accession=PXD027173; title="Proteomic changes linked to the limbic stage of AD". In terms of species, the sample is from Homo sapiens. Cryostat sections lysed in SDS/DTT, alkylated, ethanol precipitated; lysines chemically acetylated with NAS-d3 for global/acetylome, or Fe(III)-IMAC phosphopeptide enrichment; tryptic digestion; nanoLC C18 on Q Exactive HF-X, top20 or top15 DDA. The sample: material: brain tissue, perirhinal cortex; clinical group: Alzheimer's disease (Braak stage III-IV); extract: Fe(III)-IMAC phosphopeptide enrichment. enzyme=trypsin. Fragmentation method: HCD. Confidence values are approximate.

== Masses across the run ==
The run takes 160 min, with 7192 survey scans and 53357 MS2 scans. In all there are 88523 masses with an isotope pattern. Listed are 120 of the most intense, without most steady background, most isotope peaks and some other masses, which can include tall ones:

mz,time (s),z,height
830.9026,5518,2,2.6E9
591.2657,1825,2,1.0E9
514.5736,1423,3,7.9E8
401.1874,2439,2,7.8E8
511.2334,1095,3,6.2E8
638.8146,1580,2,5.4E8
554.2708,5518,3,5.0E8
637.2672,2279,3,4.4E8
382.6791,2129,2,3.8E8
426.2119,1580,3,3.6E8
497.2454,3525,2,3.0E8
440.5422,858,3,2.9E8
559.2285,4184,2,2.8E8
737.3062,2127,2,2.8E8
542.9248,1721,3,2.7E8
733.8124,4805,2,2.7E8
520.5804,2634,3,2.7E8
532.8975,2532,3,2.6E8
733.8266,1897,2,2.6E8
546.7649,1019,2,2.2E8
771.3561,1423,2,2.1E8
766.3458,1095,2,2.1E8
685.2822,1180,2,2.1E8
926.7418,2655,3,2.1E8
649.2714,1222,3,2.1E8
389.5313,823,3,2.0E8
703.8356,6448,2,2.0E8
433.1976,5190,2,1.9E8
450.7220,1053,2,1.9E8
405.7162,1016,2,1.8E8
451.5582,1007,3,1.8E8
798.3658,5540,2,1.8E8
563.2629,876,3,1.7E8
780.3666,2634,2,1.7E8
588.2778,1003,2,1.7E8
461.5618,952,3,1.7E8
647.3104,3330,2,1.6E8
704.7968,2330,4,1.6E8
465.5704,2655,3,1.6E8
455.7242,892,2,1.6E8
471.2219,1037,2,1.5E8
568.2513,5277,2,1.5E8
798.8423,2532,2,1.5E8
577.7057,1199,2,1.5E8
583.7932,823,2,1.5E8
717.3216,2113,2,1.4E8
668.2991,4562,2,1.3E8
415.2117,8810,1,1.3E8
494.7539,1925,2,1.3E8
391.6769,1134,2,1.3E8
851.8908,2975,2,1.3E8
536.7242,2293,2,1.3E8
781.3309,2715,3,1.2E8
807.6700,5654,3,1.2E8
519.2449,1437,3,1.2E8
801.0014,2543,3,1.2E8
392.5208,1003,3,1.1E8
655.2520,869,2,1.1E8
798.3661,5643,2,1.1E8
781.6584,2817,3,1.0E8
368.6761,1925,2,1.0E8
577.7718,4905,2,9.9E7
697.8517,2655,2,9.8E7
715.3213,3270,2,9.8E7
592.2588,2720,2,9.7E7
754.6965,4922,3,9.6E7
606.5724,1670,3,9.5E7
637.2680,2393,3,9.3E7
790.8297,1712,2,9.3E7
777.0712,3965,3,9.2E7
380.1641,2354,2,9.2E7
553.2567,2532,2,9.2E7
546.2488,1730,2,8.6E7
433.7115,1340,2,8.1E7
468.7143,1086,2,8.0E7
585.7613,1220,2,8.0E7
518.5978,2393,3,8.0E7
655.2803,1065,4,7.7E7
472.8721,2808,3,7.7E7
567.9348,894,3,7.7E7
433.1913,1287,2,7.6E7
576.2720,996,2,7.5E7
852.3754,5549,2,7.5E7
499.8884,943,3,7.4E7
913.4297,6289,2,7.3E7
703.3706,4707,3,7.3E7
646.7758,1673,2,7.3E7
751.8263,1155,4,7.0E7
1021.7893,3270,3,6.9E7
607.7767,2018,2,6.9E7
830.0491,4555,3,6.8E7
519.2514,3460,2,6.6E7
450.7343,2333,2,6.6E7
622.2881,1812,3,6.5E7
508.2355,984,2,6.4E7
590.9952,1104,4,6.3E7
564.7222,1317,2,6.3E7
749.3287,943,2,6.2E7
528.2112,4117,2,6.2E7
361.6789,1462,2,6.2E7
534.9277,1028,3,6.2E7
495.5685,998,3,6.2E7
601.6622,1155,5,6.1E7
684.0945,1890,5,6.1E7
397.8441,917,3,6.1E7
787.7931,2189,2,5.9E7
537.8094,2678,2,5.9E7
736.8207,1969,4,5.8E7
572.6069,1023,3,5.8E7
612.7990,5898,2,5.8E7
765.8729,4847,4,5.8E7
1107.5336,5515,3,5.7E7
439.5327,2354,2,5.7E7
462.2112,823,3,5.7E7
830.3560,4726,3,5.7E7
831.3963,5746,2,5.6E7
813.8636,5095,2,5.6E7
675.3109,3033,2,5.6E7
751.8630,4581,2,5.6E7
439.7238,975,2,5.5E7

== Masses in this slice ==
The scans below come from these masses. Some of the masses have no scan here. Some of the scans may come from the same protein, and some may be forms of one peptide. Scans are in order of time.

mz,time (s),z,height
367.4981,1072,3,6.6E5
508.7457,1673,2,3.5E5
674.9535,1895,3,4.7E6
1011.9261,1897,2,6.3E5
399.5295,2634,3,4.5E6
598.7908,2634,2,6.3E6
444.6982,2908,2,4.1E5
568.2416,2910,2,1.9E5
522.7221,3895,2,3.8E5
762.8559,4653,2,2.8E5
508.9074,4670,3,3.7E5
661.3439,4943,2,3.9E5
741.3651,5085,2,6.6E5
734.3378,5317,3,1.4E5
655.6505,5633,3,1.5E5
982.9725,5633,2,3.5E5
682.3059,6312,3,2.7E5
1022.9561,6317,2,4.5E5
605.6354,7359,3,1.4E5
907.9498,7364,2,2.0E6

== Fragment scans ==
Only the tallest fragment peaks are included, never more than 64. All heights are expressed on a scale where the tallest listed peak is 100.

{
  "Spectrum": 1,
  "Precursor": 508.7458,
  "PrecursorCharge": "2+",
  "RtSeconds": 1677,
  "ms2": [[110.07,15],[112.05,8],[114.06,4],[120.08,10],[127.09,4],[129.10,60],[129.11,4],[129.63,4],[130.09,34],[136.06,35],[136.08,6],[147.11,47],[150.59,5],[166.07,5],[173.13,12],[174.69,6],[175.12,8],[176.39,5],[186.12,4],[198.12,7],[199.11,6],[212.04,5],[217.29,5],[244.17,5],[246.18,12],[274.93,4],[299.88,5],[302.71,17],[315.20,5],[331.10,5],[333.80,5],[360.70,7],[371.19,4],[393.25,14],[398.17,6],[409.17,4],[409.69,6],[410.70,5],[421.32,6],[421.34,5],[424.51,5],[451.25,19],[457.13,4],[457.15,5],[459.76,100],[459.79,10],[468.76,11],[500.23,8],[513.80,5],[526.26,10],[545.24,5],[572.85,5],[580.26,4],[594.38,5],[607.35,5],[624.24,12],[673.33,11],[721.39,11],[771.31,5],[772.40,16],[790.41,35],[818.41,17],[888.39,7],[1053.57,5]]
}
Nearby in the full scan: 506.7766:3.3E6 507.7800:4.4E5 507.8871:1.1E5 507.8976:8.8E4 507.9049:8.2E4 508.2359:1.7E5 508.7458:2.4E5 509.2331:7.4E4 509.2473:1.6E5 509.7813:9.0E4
Top hit: KS[Phospho]NVDFVK 99%
Annotated peaks: y1 147.11; y2 246.18; y3 393.25; y5 607.35; y6 721.39; y7 888.39; b5 624.24; b6 771.31; y1-H2O 129.10; y1-NH3 130.09; y7-H3PO4 790.41; b2-H3PO4 198.12; b5-H3PO4 526.26; b6-H3PO4 673.33; b7-H3PO4 772.40; p-H3PO4++ 459.76; p-NH3++ 500.23; imm F 120.08

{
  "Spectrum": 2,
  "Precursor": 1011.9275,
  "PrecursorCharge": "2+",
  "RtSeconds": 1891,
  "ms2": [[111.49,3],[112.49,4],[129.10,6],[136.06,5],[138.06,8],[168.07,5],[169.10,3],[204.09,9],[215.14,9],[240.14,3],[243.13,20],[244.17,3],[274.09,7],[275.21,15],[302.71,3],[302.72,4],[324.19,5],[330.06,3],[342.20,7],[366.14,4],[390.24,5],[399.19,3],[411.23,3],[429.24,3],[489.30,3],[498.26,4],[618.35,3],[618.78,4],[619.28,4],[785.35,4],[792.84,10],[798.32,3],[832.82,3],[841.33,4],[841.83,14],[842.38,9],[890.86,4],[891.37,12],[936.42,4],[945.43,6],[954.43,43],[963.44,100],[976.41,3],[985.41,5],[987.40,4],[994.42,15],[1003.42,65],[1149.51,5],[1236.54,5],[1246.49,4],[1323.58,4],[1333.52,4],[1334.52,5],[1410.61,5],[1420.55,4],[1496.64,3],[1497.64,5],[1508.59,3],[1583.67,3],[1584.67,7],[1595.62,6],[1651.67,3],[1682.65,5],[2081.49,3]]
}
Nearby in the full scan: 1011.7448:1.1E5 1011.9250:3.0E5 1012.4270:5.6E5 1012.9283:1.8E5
Top hit: ELVSSSSSGSDSDS[Phospho]EVDKK 95%
Annotated peaks: y2 275.21; y3 390.24; y4 489.30; y5 618.35; y6 785.35; y8 987.40; y11 1246.49; y12 1333.52; y13 1420.55; y16++ 841.33; y17++ 890.86; b2 243.13; b3 342.20; b4 429.24; y1-H2O 129.10; y15-H3PO4 1496.64; y16-H3PO4 1583.67; b3-H2O 324.19; b4-H2O 411.23; b5-H2O 498.26; a2 215.14; p-NH3++ 1003.42; y12 M+1 1334.52

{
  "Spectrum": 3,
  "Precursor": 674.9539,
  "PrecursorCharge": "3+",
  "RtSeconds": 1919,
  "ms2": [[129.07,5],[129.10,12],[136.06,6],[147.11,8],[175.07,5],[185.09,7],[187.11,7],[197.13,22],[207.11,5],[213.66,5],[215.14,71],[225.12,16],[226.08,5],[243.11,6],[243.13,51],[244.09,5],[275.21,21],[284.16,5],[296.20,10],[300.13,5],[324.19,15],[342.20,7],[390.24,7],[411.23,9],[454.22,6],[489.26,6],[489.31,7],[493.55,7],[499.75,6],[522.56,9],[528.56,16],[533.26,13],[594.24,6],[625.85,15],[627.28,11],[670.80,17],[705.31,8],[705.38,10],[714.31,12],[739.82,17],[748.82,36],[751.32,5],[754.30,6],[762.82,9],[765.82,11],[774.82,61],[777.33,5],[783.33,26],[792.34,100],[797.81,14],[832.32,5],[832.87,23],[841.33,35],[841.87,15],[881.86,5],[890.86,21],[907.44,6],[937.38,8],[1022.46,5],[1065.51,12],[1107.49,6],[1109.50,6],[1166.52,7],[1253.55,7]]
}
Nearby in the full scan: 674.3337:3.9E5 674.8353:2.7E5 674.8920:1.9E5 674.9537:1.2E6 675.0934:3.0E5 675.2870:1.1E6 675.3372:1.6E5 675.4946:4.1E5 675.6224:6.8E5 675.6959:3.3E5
The same neutral mass as scan 2, at another charge and at about the same time. A modification may sit on another residue here, which would move the fragments between the two sites. The peaks in common include that scan's b2, b3, y2, y3, y4, y16++ and y17++.
Top hit: ELVSSS[Phospho]SSGSDSDSEVDKK 90%
Annotated peaks: y1 147.11; y2 275.21; y3 390.24; y4 489.31; y6 705.38; y8 907.44; y8++ 454.22; y9 1022.46; y10 1109.50; y11 1166.52; y12 1253.55; y12++ 627.28; y13++ 670.80; y14++ 754.30; y15++ 797.81; y16++ 841.33; y17++ 890.86; y17+++ 594.24; b2 243.13; b3 342.20; y1-H2O 129.10; y3-NH3++ 187.11; y14-H3PO4++ 705.31; y15-H3PO4++ 748.82; y16-H3PO4++ 792.34; y16-H2O++ 832.32; y17-H3PO4++ 841.87; y17-H2O++ 881.86; b2-H2O 225.12; b3-H2O 324.19; b4-H2O 411.23; a2 215.14; SS internal 175.07

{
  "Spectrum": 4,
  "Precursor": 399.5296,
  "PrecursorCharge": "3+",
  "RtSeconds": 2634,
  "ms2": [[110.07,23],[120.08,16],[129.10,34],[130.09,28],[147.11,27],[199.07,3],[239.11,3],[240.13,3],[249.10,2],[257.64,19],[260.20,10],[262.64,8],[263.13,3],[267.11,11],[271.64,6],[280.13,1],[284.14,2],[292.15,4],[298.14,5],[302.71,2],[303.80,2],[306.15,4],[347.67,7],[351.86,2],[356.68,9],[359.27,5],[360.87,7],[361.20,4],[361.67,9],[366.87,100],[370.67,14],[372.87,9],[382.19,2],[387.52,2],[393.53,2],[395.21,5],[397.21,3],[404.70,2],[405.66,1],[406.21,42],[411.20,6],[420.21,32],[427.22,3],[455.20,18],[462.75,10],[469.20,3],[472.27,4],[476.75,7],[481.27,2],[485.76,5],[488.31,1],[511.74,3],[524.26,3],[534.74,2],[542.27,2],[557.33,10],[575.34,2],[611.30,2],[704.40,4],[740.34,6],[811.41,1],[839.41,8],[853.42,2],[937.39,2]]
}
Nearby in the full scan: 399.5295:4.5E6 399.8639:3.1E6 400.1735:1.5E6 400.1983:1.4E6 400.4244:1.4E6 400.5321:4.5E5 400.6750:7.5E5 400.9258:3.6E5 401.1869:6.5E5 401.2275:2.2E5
Top hit: HEKFS[Phospho]EVLK 99%
Annotated peaks: y1 147.11; y2 260.20; y3 359.27; y4 488.31; b2 267.11; b3 395.21; b4 542.27; b4++ 271.64; b7 937.39; b7++ 469.20; y1-H2O 129.10; y1-NH3 130.09; y5-H3PO4 557.33; y6-H3PO4 704.40; y8-H3PO4++ 481.27; b2-H2O 249.10; b4-H2O 524.26; b4-H2O++ 262.64; b4-NH3++ 263.13; b5-H3PO4 611.30; b5-H3PO4++ 306.15; b6-H3PO4 740.34; b6-H3PO4++ 370.67; b7-H3PO4 839.41; b7-H3PO4++ 420.21; b8-H3PO4++ 476.75; a2 239.11; p-H3PO4+++ 366.87; p-H2O+++ 393.53; imm H 110.07; imm F 120.08

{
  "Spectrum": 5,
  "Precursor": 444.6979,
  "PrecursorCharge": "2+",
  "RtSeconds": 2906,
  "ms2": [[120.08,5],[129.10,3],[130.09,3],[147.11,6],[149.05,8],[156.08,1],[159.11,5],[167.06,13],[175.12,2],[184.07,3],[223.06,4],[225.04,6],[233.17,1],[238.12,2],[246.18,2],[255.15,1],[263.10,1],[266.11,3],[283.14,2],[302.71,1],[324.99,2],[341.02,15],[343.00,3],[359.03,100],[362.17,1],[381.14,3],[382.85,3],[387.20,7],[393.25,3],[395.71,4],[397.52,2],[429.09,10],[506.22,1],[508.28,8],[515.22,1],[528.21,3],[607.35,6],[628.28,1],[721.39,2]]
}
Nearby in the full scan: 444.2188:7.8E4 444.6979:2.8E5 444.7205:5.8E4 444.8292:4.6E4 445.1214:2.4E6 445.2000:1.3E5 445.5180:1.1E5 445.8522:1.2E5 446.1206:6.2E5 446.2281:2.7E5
Against scan 1, this peptide measures about 128.10 Da lighter. Recurring here: that scan's y1, y2, y3, y5 and y6.
Top hit: S[Phospho]NVDFVK 99%
Annotated peaks: y1 147.11; y2 246.18; y3 393.25; y4 508.28; y5 607.35; y6 721.39; y1-H2O 129.10; y1-NH3 130.09; b2-H3PO4 184.07; b3-H3PO4 283.14; p-H3PO4++ 395.71; imm F 120.08

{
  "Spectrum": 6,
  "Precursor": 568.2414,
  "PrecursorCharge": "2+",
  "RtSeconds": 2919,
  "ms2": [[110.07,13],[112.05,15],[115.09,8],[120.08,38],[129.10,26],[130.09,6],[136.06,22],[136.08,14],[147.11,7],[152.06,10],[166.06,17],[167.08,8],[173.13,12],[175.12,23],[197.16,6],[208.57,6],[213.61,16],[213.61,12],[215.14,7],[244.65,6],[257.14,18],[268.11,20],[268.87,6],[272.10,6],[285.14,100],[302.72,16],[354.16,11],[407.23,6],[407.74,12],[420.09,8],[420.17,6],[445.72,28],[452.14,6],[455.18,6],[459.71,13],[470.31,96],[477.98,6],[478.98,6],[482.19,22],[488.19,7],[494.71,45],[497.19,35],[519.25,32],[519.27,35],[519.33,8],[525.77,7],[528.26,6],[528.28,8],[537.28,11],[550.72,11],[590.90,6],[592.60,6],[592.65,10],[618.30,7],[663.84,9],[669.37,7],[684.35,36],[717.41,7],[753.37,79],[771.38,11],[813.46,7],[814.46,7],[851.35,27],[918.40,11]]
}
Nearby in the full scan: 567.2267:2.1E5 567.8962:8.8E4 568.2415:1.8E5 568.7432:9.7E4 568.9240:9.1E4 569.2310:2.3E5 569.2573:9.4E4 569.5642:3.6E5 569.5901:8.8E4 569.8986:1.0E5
Top hit: FHS[Phospho]FGYAAR 99%
Annotated peaks: y1 175.12; y5 537.28; y6 684.35; y7 851.35; y8++ 494.71; b2 285.14; b3 452.14; y7-H3PO4 753.37; y8-H3PO4++ 445.72; b3-H3PO4 354.16; a2 257.14; p-H3PO4++ 519.25; imm H 110.07; imm F 120.08; imm Y 136.08

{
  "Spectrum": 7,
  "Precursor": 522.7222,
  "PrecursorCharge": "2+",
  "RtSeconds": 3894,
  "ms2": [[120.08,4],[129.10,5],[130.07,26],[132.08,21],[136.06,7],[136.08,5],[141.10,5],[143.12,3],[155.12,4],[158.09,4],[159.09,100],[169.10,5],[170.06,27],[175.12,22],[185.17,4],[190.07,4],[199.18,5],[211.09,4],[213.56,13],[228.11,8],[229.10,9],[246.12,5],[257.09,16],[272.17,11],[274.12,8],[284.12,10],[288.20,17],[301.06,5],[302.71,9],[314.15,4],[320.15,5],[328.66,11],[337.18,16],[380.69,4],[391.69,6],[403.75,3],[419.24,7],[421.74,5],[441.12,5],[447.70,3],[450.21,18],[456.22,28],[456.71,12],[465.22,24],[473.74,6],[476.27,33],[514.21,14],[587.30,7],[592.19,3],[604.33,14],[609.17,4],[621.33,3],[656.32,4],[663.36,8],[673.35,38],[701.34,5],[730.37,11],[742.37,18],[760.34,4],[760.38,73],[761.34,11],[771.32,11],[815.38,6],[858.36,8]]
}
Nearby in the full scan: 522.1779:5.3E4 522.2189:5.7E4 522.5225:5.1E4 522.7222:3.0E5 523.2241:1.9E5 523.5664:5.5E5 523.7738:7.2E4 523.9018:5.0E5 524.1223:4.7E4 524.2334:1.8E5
Top hit: WSS[Phospho]QGMLR 99%
Annotated peaks: y1 175.12; y2 288.20; y3 419.24; y4 476.27; y5 604.33; y6 771.32; y7 858.36; b2 274.12; b3 441.12; y1-NH3 158.09; y5-NH3 587.30; y6-H3PO4 673.35; y6-H3PO4++ 337.18; y7-H3PO4 760.38; y7-H3PO4++ 380.69; b5-NH3 609.17; a2 246.12; p-NH3++ 514.21; imm W 159.09

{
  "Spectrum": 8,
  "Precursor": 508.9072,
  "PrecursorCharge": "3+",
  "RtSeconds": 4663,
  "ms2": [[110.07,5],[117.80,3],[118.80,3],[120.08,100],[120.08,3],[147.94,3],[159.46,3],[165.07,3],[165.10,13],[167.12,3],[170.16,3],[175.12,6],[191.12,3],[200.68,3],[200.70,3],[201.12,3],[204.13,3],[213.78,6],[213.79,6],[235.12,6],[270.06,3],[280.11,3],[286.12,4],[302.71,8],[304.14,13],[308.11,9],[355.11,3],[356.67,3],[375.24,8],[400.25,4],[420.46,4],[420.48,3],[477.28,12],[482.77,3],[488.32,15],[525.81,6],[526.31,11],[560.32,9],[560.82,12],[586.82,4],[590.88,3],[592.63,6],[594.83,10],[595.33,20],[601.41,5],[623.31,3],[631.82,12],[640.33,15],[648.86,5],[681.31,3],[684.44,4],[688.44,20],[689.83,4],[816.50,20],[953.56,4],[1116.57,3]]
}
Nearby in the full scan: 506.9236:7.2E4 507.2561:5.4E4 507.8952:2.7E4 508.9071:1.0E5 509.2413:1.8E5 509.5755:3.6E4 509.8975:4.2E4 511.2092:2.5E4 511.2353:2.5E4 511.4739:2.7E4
Top hit: FC[Carbamidomethyl]S[Phospho]PHQSLLSIR 99%
Annotated peaks: y1 175.12; y3 375.24; y4 488.32; y5 601.41; y6 688.44; y7 816.50; y8 953.56; y8++ 477.28; y9++ 525.81; b2 308.11; b5++ 355.11; y10-H3PO4++ 560.32; y11-H3PO4++ 640.33; a2 280.11; SL internal 201.12; PH internal 235.12; imm H 110.07; imm F 120.08; y10-H3PO4++ M+1 560.82

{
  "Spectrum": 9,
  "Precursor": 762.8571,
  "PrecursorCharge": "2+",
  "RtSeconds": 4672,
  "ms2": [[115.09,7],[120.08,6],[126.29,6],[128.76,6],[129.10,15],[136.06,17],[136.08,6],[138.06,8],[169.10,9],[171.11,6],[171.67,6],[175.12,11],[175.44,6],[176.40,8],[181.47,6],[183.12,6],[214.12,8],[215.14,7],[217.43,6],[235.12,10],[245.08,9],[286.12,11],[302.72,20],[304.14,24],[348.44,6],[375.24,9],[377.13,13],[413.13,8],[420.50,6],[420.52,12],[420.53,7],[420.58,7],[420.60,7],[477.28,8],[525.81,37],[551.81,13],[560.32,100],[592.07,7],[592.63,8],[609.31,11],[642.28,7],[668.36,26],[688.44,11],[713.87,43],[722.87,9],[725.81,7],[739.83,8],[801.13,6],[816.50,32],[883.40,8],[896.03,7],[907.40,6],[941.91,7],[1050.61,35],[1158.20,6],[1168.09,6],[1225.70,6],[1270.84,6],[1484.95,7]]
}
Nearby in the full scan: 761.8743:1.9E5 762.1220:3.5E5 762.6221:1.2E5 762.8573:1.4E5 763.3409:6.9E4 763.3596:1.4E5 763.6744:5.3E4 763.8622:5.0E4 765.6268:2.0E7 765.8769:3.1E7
The same neutral mass as scan 8, in a different charge state and at about the same time. Shared peaks include scan 8's y1, y3, y6, y7, y8++ and y9++.
Top hit: FC[Carbamidomethyl]S[Phospho]PHQSLLSIR 99%
Annotated peaks: y1 175.12; y3 375.24; y6 688.44; y7 816.50; y8++ 477.28; y9 1050.61; y9++ 525.81; y10++ 609.31; y10-H3PO4++ 560.32; b3-H3PO4 377.13; p-H3PO4++ 713.87; PH internal 235.12; imm F 120.08

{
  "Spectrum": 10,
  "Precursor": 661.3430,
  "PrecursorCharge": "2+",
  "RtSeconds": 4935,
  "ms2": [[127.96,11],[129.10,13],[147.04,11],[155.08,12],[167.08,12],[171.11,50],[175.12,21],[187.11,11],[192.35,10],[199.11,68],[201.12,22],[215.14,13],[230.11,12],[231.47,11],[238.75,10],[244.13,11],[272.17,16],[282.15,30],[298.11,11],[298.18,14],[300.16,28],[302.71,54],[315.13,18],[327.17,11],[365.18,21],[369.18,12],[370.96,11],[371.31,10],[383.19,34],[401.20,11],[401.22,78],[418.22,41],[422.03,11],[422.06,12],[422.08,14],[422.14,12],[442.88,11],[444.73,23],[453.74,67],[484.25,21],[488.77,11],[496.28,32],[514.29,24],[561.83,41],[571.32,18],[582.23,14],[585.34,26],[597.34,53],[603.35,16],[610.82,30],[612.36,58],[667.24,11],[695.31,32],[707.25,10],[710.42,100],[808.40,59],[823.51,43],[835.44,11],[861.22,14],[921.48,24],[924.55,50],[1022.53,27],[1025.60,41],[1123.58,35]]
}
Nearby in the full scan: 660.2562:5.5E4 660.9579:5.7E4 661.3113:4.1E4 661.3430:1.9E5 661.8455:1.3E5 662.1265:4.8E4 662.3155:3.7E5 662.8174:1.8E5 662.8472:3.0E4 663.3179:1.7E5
Top hit: TPTTILLT[Phospho]PER 99%
Annotated peaks: y1 175.12; y3 401.22; y4 582.23; y5 695.31; y6 808.40; y8 1022.53; y9 1123.58; y10++ 610.82; b2 199.11; b3 300.16; b4 401.20; b5 514.29; y4-H3PO4 484.25; y5-H3PO4 597.34; y6-H3PO4 710.42; y8-H3PO4 924.55; y9-H3PO4 1025.60; y10-H3PO4++ 561.83; b3-H2O 282.15; b4-H2O 383.19; b5-H2O 496.28; a2 171.11; p-H3PO4++ 612.36; TI internal 215.14

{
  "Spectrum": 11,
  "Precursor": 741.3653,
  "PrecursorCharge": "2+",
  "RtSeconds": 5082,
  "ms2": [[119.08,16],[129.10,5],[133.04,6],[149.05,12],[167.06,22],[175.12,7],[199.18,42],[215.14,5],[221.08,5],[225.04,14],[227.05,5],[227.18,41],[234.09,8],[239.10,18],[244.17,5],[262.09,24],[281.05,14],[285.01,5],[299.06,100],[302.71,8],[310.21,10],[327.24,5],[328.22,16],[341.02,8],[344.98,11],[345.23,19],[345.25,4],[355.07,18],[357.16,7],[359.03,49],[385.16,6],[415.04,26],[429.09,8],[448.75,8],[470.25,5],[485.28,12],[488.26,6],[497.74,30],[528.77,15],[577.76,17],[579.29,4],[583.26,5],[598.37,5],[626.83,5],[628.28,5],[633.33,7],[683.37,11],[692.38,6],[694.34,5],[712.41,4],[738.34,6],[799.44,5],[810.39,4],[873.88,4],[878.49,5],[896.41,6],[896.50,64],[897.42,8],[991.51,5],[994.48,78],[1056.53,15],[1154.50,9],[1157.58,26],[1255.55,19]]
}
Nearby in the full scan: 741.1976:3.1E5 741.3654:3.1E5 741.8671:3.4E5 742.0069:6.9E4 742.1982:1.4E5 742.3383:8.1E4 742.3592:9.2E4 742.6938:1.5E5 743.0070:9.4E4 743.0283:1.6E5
Top hit: ILTC[Carbamidomethyl]PSNLGT[Phospho]GLR 99%
Annotated peaks: y1 175.12; y3 345.23; y5 583.26; y7 810.39; y8 897.42; y9 994.48; y9++ 497.74; y10 1154.50; y10++ 577.76; y11 1255.55; y11++ 628.28; b2 227.18; b3 328.22; b4 488.26; y5-H3PO4 485.28; y6-H3PO4 598.37; y7-H3PO4 712.41; y8-H3PO4 799.44; y9-H3PO4 896.50; y9-H3PO4++ 448.75; y10-H3PO4 1056.53; y10-H3PO4++ 528.77; y11-H3PO4 1157.58; y11-H3PO4++ 579.29; b3-H2O 310.21; b4-H2O 470.25; a2 199.18; p-H3PO4++ 692.38; LT internal 215.14; TC[Carbamidomethyl]-CO internal 234.09; TC[Carbamidomethyl] internal 262.09; imm C(cam) 133.04

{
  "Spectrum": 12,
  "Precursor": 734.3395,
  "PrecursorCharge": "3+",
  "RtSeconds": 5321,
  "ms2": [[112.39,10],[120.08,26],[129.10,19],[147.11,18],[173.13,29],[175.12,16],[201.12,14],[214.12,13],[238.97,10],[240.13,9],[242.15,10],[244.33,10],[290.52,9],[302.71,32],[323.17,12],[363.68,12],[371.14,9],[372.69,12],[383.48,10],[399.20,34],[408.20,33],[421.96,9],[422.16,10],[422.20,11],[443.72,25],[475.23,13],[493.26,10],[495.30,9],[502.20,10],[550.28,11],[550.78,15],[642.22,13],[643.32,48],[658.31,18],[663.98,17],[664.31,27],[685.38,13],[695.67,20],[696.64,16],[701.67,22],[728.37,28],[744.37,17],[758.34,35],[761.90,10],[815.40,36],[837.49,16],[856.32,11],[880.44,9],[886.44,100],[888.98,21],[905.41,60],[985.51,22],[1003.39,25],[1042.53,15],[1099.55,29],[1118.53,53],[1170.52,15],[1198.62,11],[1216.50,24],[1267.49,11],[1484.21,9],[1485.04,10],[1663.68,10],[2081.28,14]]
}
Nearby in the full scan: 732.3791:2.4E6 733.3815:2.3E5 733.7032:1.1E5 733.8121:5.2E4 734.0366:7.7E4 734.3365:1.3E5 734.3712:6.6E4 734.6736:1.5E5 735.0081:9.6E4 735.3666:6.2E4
Top hit: RGTGGVDTAAVGGVFDVS[Phospho]NADR 99%
Annotated peaks: y1 175.12; y4 475.23; y5 642.22; y7 856.32; y8 1003.39; y8++ 502.20; y11 1216.50; b7 643.32; b8 744.37; b8++ 372.69; b9 815.40; b9++ 408.20; b10 886.44; b10++ 443.72; b11 985.51; b11++ 493.26; b12 1042.53; b13 1099.55; b13++ 550.28; b14 1198.62; y7-H3PO4 758.34; y8-H3PO4 905.41; y11-H3PO4 1118.53; b8-H2O++ 363.68; b9-H2O++ 399.20; p-H3PO4+++ 701.67; GGV internal 214.12; AAV internal 242.15; imm F 120.08; b13++ M+1 550.78

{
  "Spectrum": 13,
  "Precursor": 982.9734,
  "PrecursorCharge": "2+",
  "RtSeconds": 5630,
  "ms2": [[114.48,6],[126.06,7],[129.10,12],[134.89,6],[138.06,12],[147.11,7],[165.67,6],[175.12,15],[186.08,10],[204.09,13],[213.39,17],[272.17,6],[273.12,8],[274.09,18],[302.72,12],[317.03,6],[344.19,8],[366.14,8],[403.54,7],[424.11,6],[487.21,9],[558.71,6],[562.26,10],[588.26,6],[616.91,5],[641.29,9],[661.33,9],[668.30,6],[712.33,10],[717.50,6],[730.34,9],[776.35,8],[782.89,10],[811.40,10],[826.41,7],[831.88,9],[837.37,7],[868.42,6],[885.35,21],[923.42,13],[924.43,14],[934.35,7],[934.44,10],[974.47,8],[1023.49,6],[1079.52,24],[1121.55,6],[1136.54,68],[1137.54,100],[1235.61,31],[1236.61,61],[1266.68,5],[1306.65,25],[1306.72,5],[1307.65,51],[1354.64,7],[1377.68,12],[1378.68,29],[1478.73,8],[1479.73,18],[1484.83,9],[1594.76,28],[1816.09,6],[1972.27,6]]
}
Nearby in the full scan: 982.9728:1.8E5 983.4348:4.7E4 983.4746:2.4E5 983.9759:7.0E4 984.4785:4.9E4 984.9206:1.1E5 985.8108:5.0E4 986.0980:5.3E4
Top hit: GTGGVDTAAVGGVFDVSNADR 99%
Annotated peaks: y1 175.12; y5 562.26; y6 661.33; y7 776.35; y8 923.42; y10 1079.52; y11 1136.54; y12 1235.61; y13 1306.65; y14 1377.68; y15 1478.73; b4 273.12; b6 487.21; b7 588.26; b9 730.34; b8-H2O 641.29; b9-H2O 712.33; b10-H2O 811.40; b11-H2O 868.42; y8 M+1 924.43

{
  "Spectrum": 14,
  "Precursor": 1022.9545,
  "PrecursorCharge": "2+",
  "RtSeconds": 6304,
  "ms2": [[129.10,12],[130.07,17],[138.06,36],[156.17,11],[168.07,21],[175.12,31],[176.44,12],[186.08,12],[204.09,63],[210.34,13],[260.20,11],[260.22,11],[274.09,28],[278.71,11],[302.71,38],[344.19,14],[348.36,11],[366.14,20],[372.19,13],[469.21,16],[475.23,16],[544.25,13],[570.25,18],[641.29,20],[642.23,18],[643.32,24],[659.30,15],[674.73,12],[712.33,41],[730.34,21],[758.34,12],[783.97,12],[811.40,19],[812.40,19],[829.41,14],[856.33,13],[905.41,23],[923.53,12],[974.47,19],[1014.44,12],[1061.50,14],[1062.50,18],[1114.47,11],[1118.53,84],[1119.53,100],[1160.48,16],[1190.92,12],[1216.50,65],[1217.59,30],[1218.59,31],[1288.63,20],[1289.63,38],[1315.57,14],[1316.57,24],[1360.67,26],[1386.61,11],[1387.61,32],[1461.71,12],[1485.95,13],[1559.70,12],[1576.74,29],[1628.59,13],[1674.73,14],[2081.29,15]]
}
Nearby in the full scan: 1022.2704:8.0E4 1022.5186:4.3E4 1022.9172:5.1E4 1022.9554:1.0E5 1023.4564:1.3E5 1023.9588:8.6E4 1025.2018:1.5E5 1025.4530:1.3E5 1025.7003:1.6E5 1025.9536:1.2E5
Relative to scan 13, the neutral mass is about 79.96 Da heavier. Recurring here: scan 13's b9 and y1. Shifted by that mass: scan 13's y5 to 642.23, y7 to 856.33, y11 to 1216.50, y12 to 1315.57, y13 to 1386.61.
Top hit: GTGGVDTAAVGGVFDVS[Phospho]NADR 99%
Annotated peaks: y1 175.12; y4 475.23; y5 642.23; y7 856.33; y11 1216.50; y12 1315.57; y13 1386.61; b5 372.19; b8 659.30; b9 730.34; b10 829.41; y5-H3PO4 544.25; y6-H3PO4 643.32; y7-H3PO4 758.34; y8-H3PO4 905.41; y10-H3PO4 1061.50; y11-H3PO4 1118.53; y12-H3PO4 1217.59; y13-H3PO4 1288.63; b6-H2O 469.21; b7-H2O 570.25; b8-H2O 641.29; b9-H2O 712.33; b10-H2O 811.40; a5 344.19; p-NH3++ 1014.44; b10-H2O M+1 812.40; y10-H3PO4 M+1 1062.50; y11-H3PO4 M+1 1119.53; y12-H3PO4 M+1 1218.59

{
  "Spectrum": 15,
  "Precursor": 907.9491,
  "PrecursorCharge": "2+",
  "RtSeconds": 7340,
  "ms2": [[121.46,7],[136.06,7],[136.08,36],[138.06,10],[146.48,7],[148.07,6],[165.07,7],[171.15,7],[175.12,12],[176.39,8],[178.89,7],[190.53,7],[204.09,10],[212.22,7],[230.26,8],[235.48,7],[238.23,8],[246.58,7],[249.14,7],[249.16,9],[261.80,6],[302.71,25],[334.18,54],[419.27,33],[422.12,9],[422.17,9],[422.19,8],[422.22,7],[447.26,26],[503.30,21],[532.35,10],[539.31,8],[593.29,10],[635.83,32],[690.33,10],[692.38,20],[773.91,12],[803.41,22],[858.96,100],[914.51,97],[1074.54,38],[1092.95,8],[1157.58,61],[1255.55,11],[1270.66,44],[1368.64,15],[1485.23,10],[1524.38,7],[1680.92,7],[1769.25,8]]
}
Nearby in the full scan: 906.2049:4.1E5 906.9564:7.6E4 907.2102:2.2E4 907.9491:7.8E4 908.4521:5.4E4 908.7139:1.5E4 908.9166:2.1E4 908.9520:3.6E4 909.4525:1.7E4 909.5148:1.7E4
Top hit: LGYILT[Phospho]C[Carbamidomethyl]PSNLGTGLR 99%
Annotated peaks: y1 175.12; y5 503.30; y9 914.51; y10 1074.54; y11 1255.55; y12 1368.64; b3 334.18; b4 447.26; y11-H3PO4 1157.58; y12-H3PO4 1270.66; y12-H3PO4++ 635.83; y13-H3PO4++ 692.38; y14-H3PO4++ 773.91; b7-H3PO4 803.41; a4 419.27; p-H3PO4++ 858.96; imm Y 136.08

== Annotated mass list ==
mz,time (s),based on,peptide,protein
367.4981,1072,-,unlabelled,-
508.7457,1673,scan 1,KS[Phospho]NVDFVK,HSPA12A
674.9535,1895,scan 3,ELVSSS[Phospho]SSGSDSDSEVDKK,SUB1
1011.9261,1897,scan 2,ELVSSSSSGSDSDS[Phospho]EVDKK,SUB1
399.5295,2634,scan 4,HEKFS[Phospho]EVLK,CKB
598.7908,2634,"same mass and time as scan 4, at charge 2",HEKFS[Phospho]EVLK,CKB
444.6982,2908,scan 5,S[Phospho]NVDFVK,HSPA12A
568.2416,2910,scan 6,FHS[Phospho]FGYAAR,HSPA12A
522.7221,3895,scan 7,WSS[Phospho]QGMLR,HSPA12A (or a close relative)
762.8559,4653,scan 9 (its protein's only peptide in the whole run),FC[Carbamidomethyl]S[Phospho]PHQSLLSIR,SCN3A (rests on one peptide)
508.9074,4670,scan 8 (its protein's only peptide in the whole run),FC[Carbamidomethyl]S[Phospho]PHQSLLSIR,SCN3A (rests on one peptide)
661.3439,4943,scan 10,TPTTILLT[Phospho]PER,HSPA12A
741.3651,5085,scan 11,ILTC[Carbamidomethyl]PSNLGT[Phospho]GLR,CKB (or a close relative)
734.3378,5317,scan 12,RGTGGVDTAAVGGVFDVS[Phospho]NADR,CKB
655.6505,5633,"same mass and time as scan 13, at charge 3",GTGGVDTAAVGGVFDVSNADR,CKB
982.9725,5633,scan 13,GTGGVDTAAVGGVFDVSNADR,CKB
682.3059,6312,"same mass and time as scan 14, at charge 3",GTGGVDTAAVGGVFDVS[Phospho]NADR,CKB
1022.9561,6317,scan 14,GTGGVDTAAVGGVFDVS[Phospho]NADR,CKB
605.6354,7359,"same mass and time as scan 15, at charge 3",LGYILT[Phospho]C[Carbamidomethyl]PSNLGTGLR,CKB (or a close relative)
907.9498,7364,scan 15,LGYILT[Phospho]C[Carbamidomethyl]PSNLGTGLR,CKB (or a close relative)

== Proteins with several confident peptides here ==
- Scans 1, 5, 6, 7 and 10: 5 peptides of Heat shock 70 kDa protein 12A (HSPA12A, O43301). These scans cover residues 99-109, 111-119 and 427-442 of its 675 residues. 1 of the peptides could also come from a close relative.
- Scans 4, 11, 12, 13, 14 and 15: 5 peptides of Creatine kinase B-type (CKB, P12277). These scans cover residues 277-292, 305-313 and 320-341 of its 381 residues. 2 of the peptides could also come from a close relative.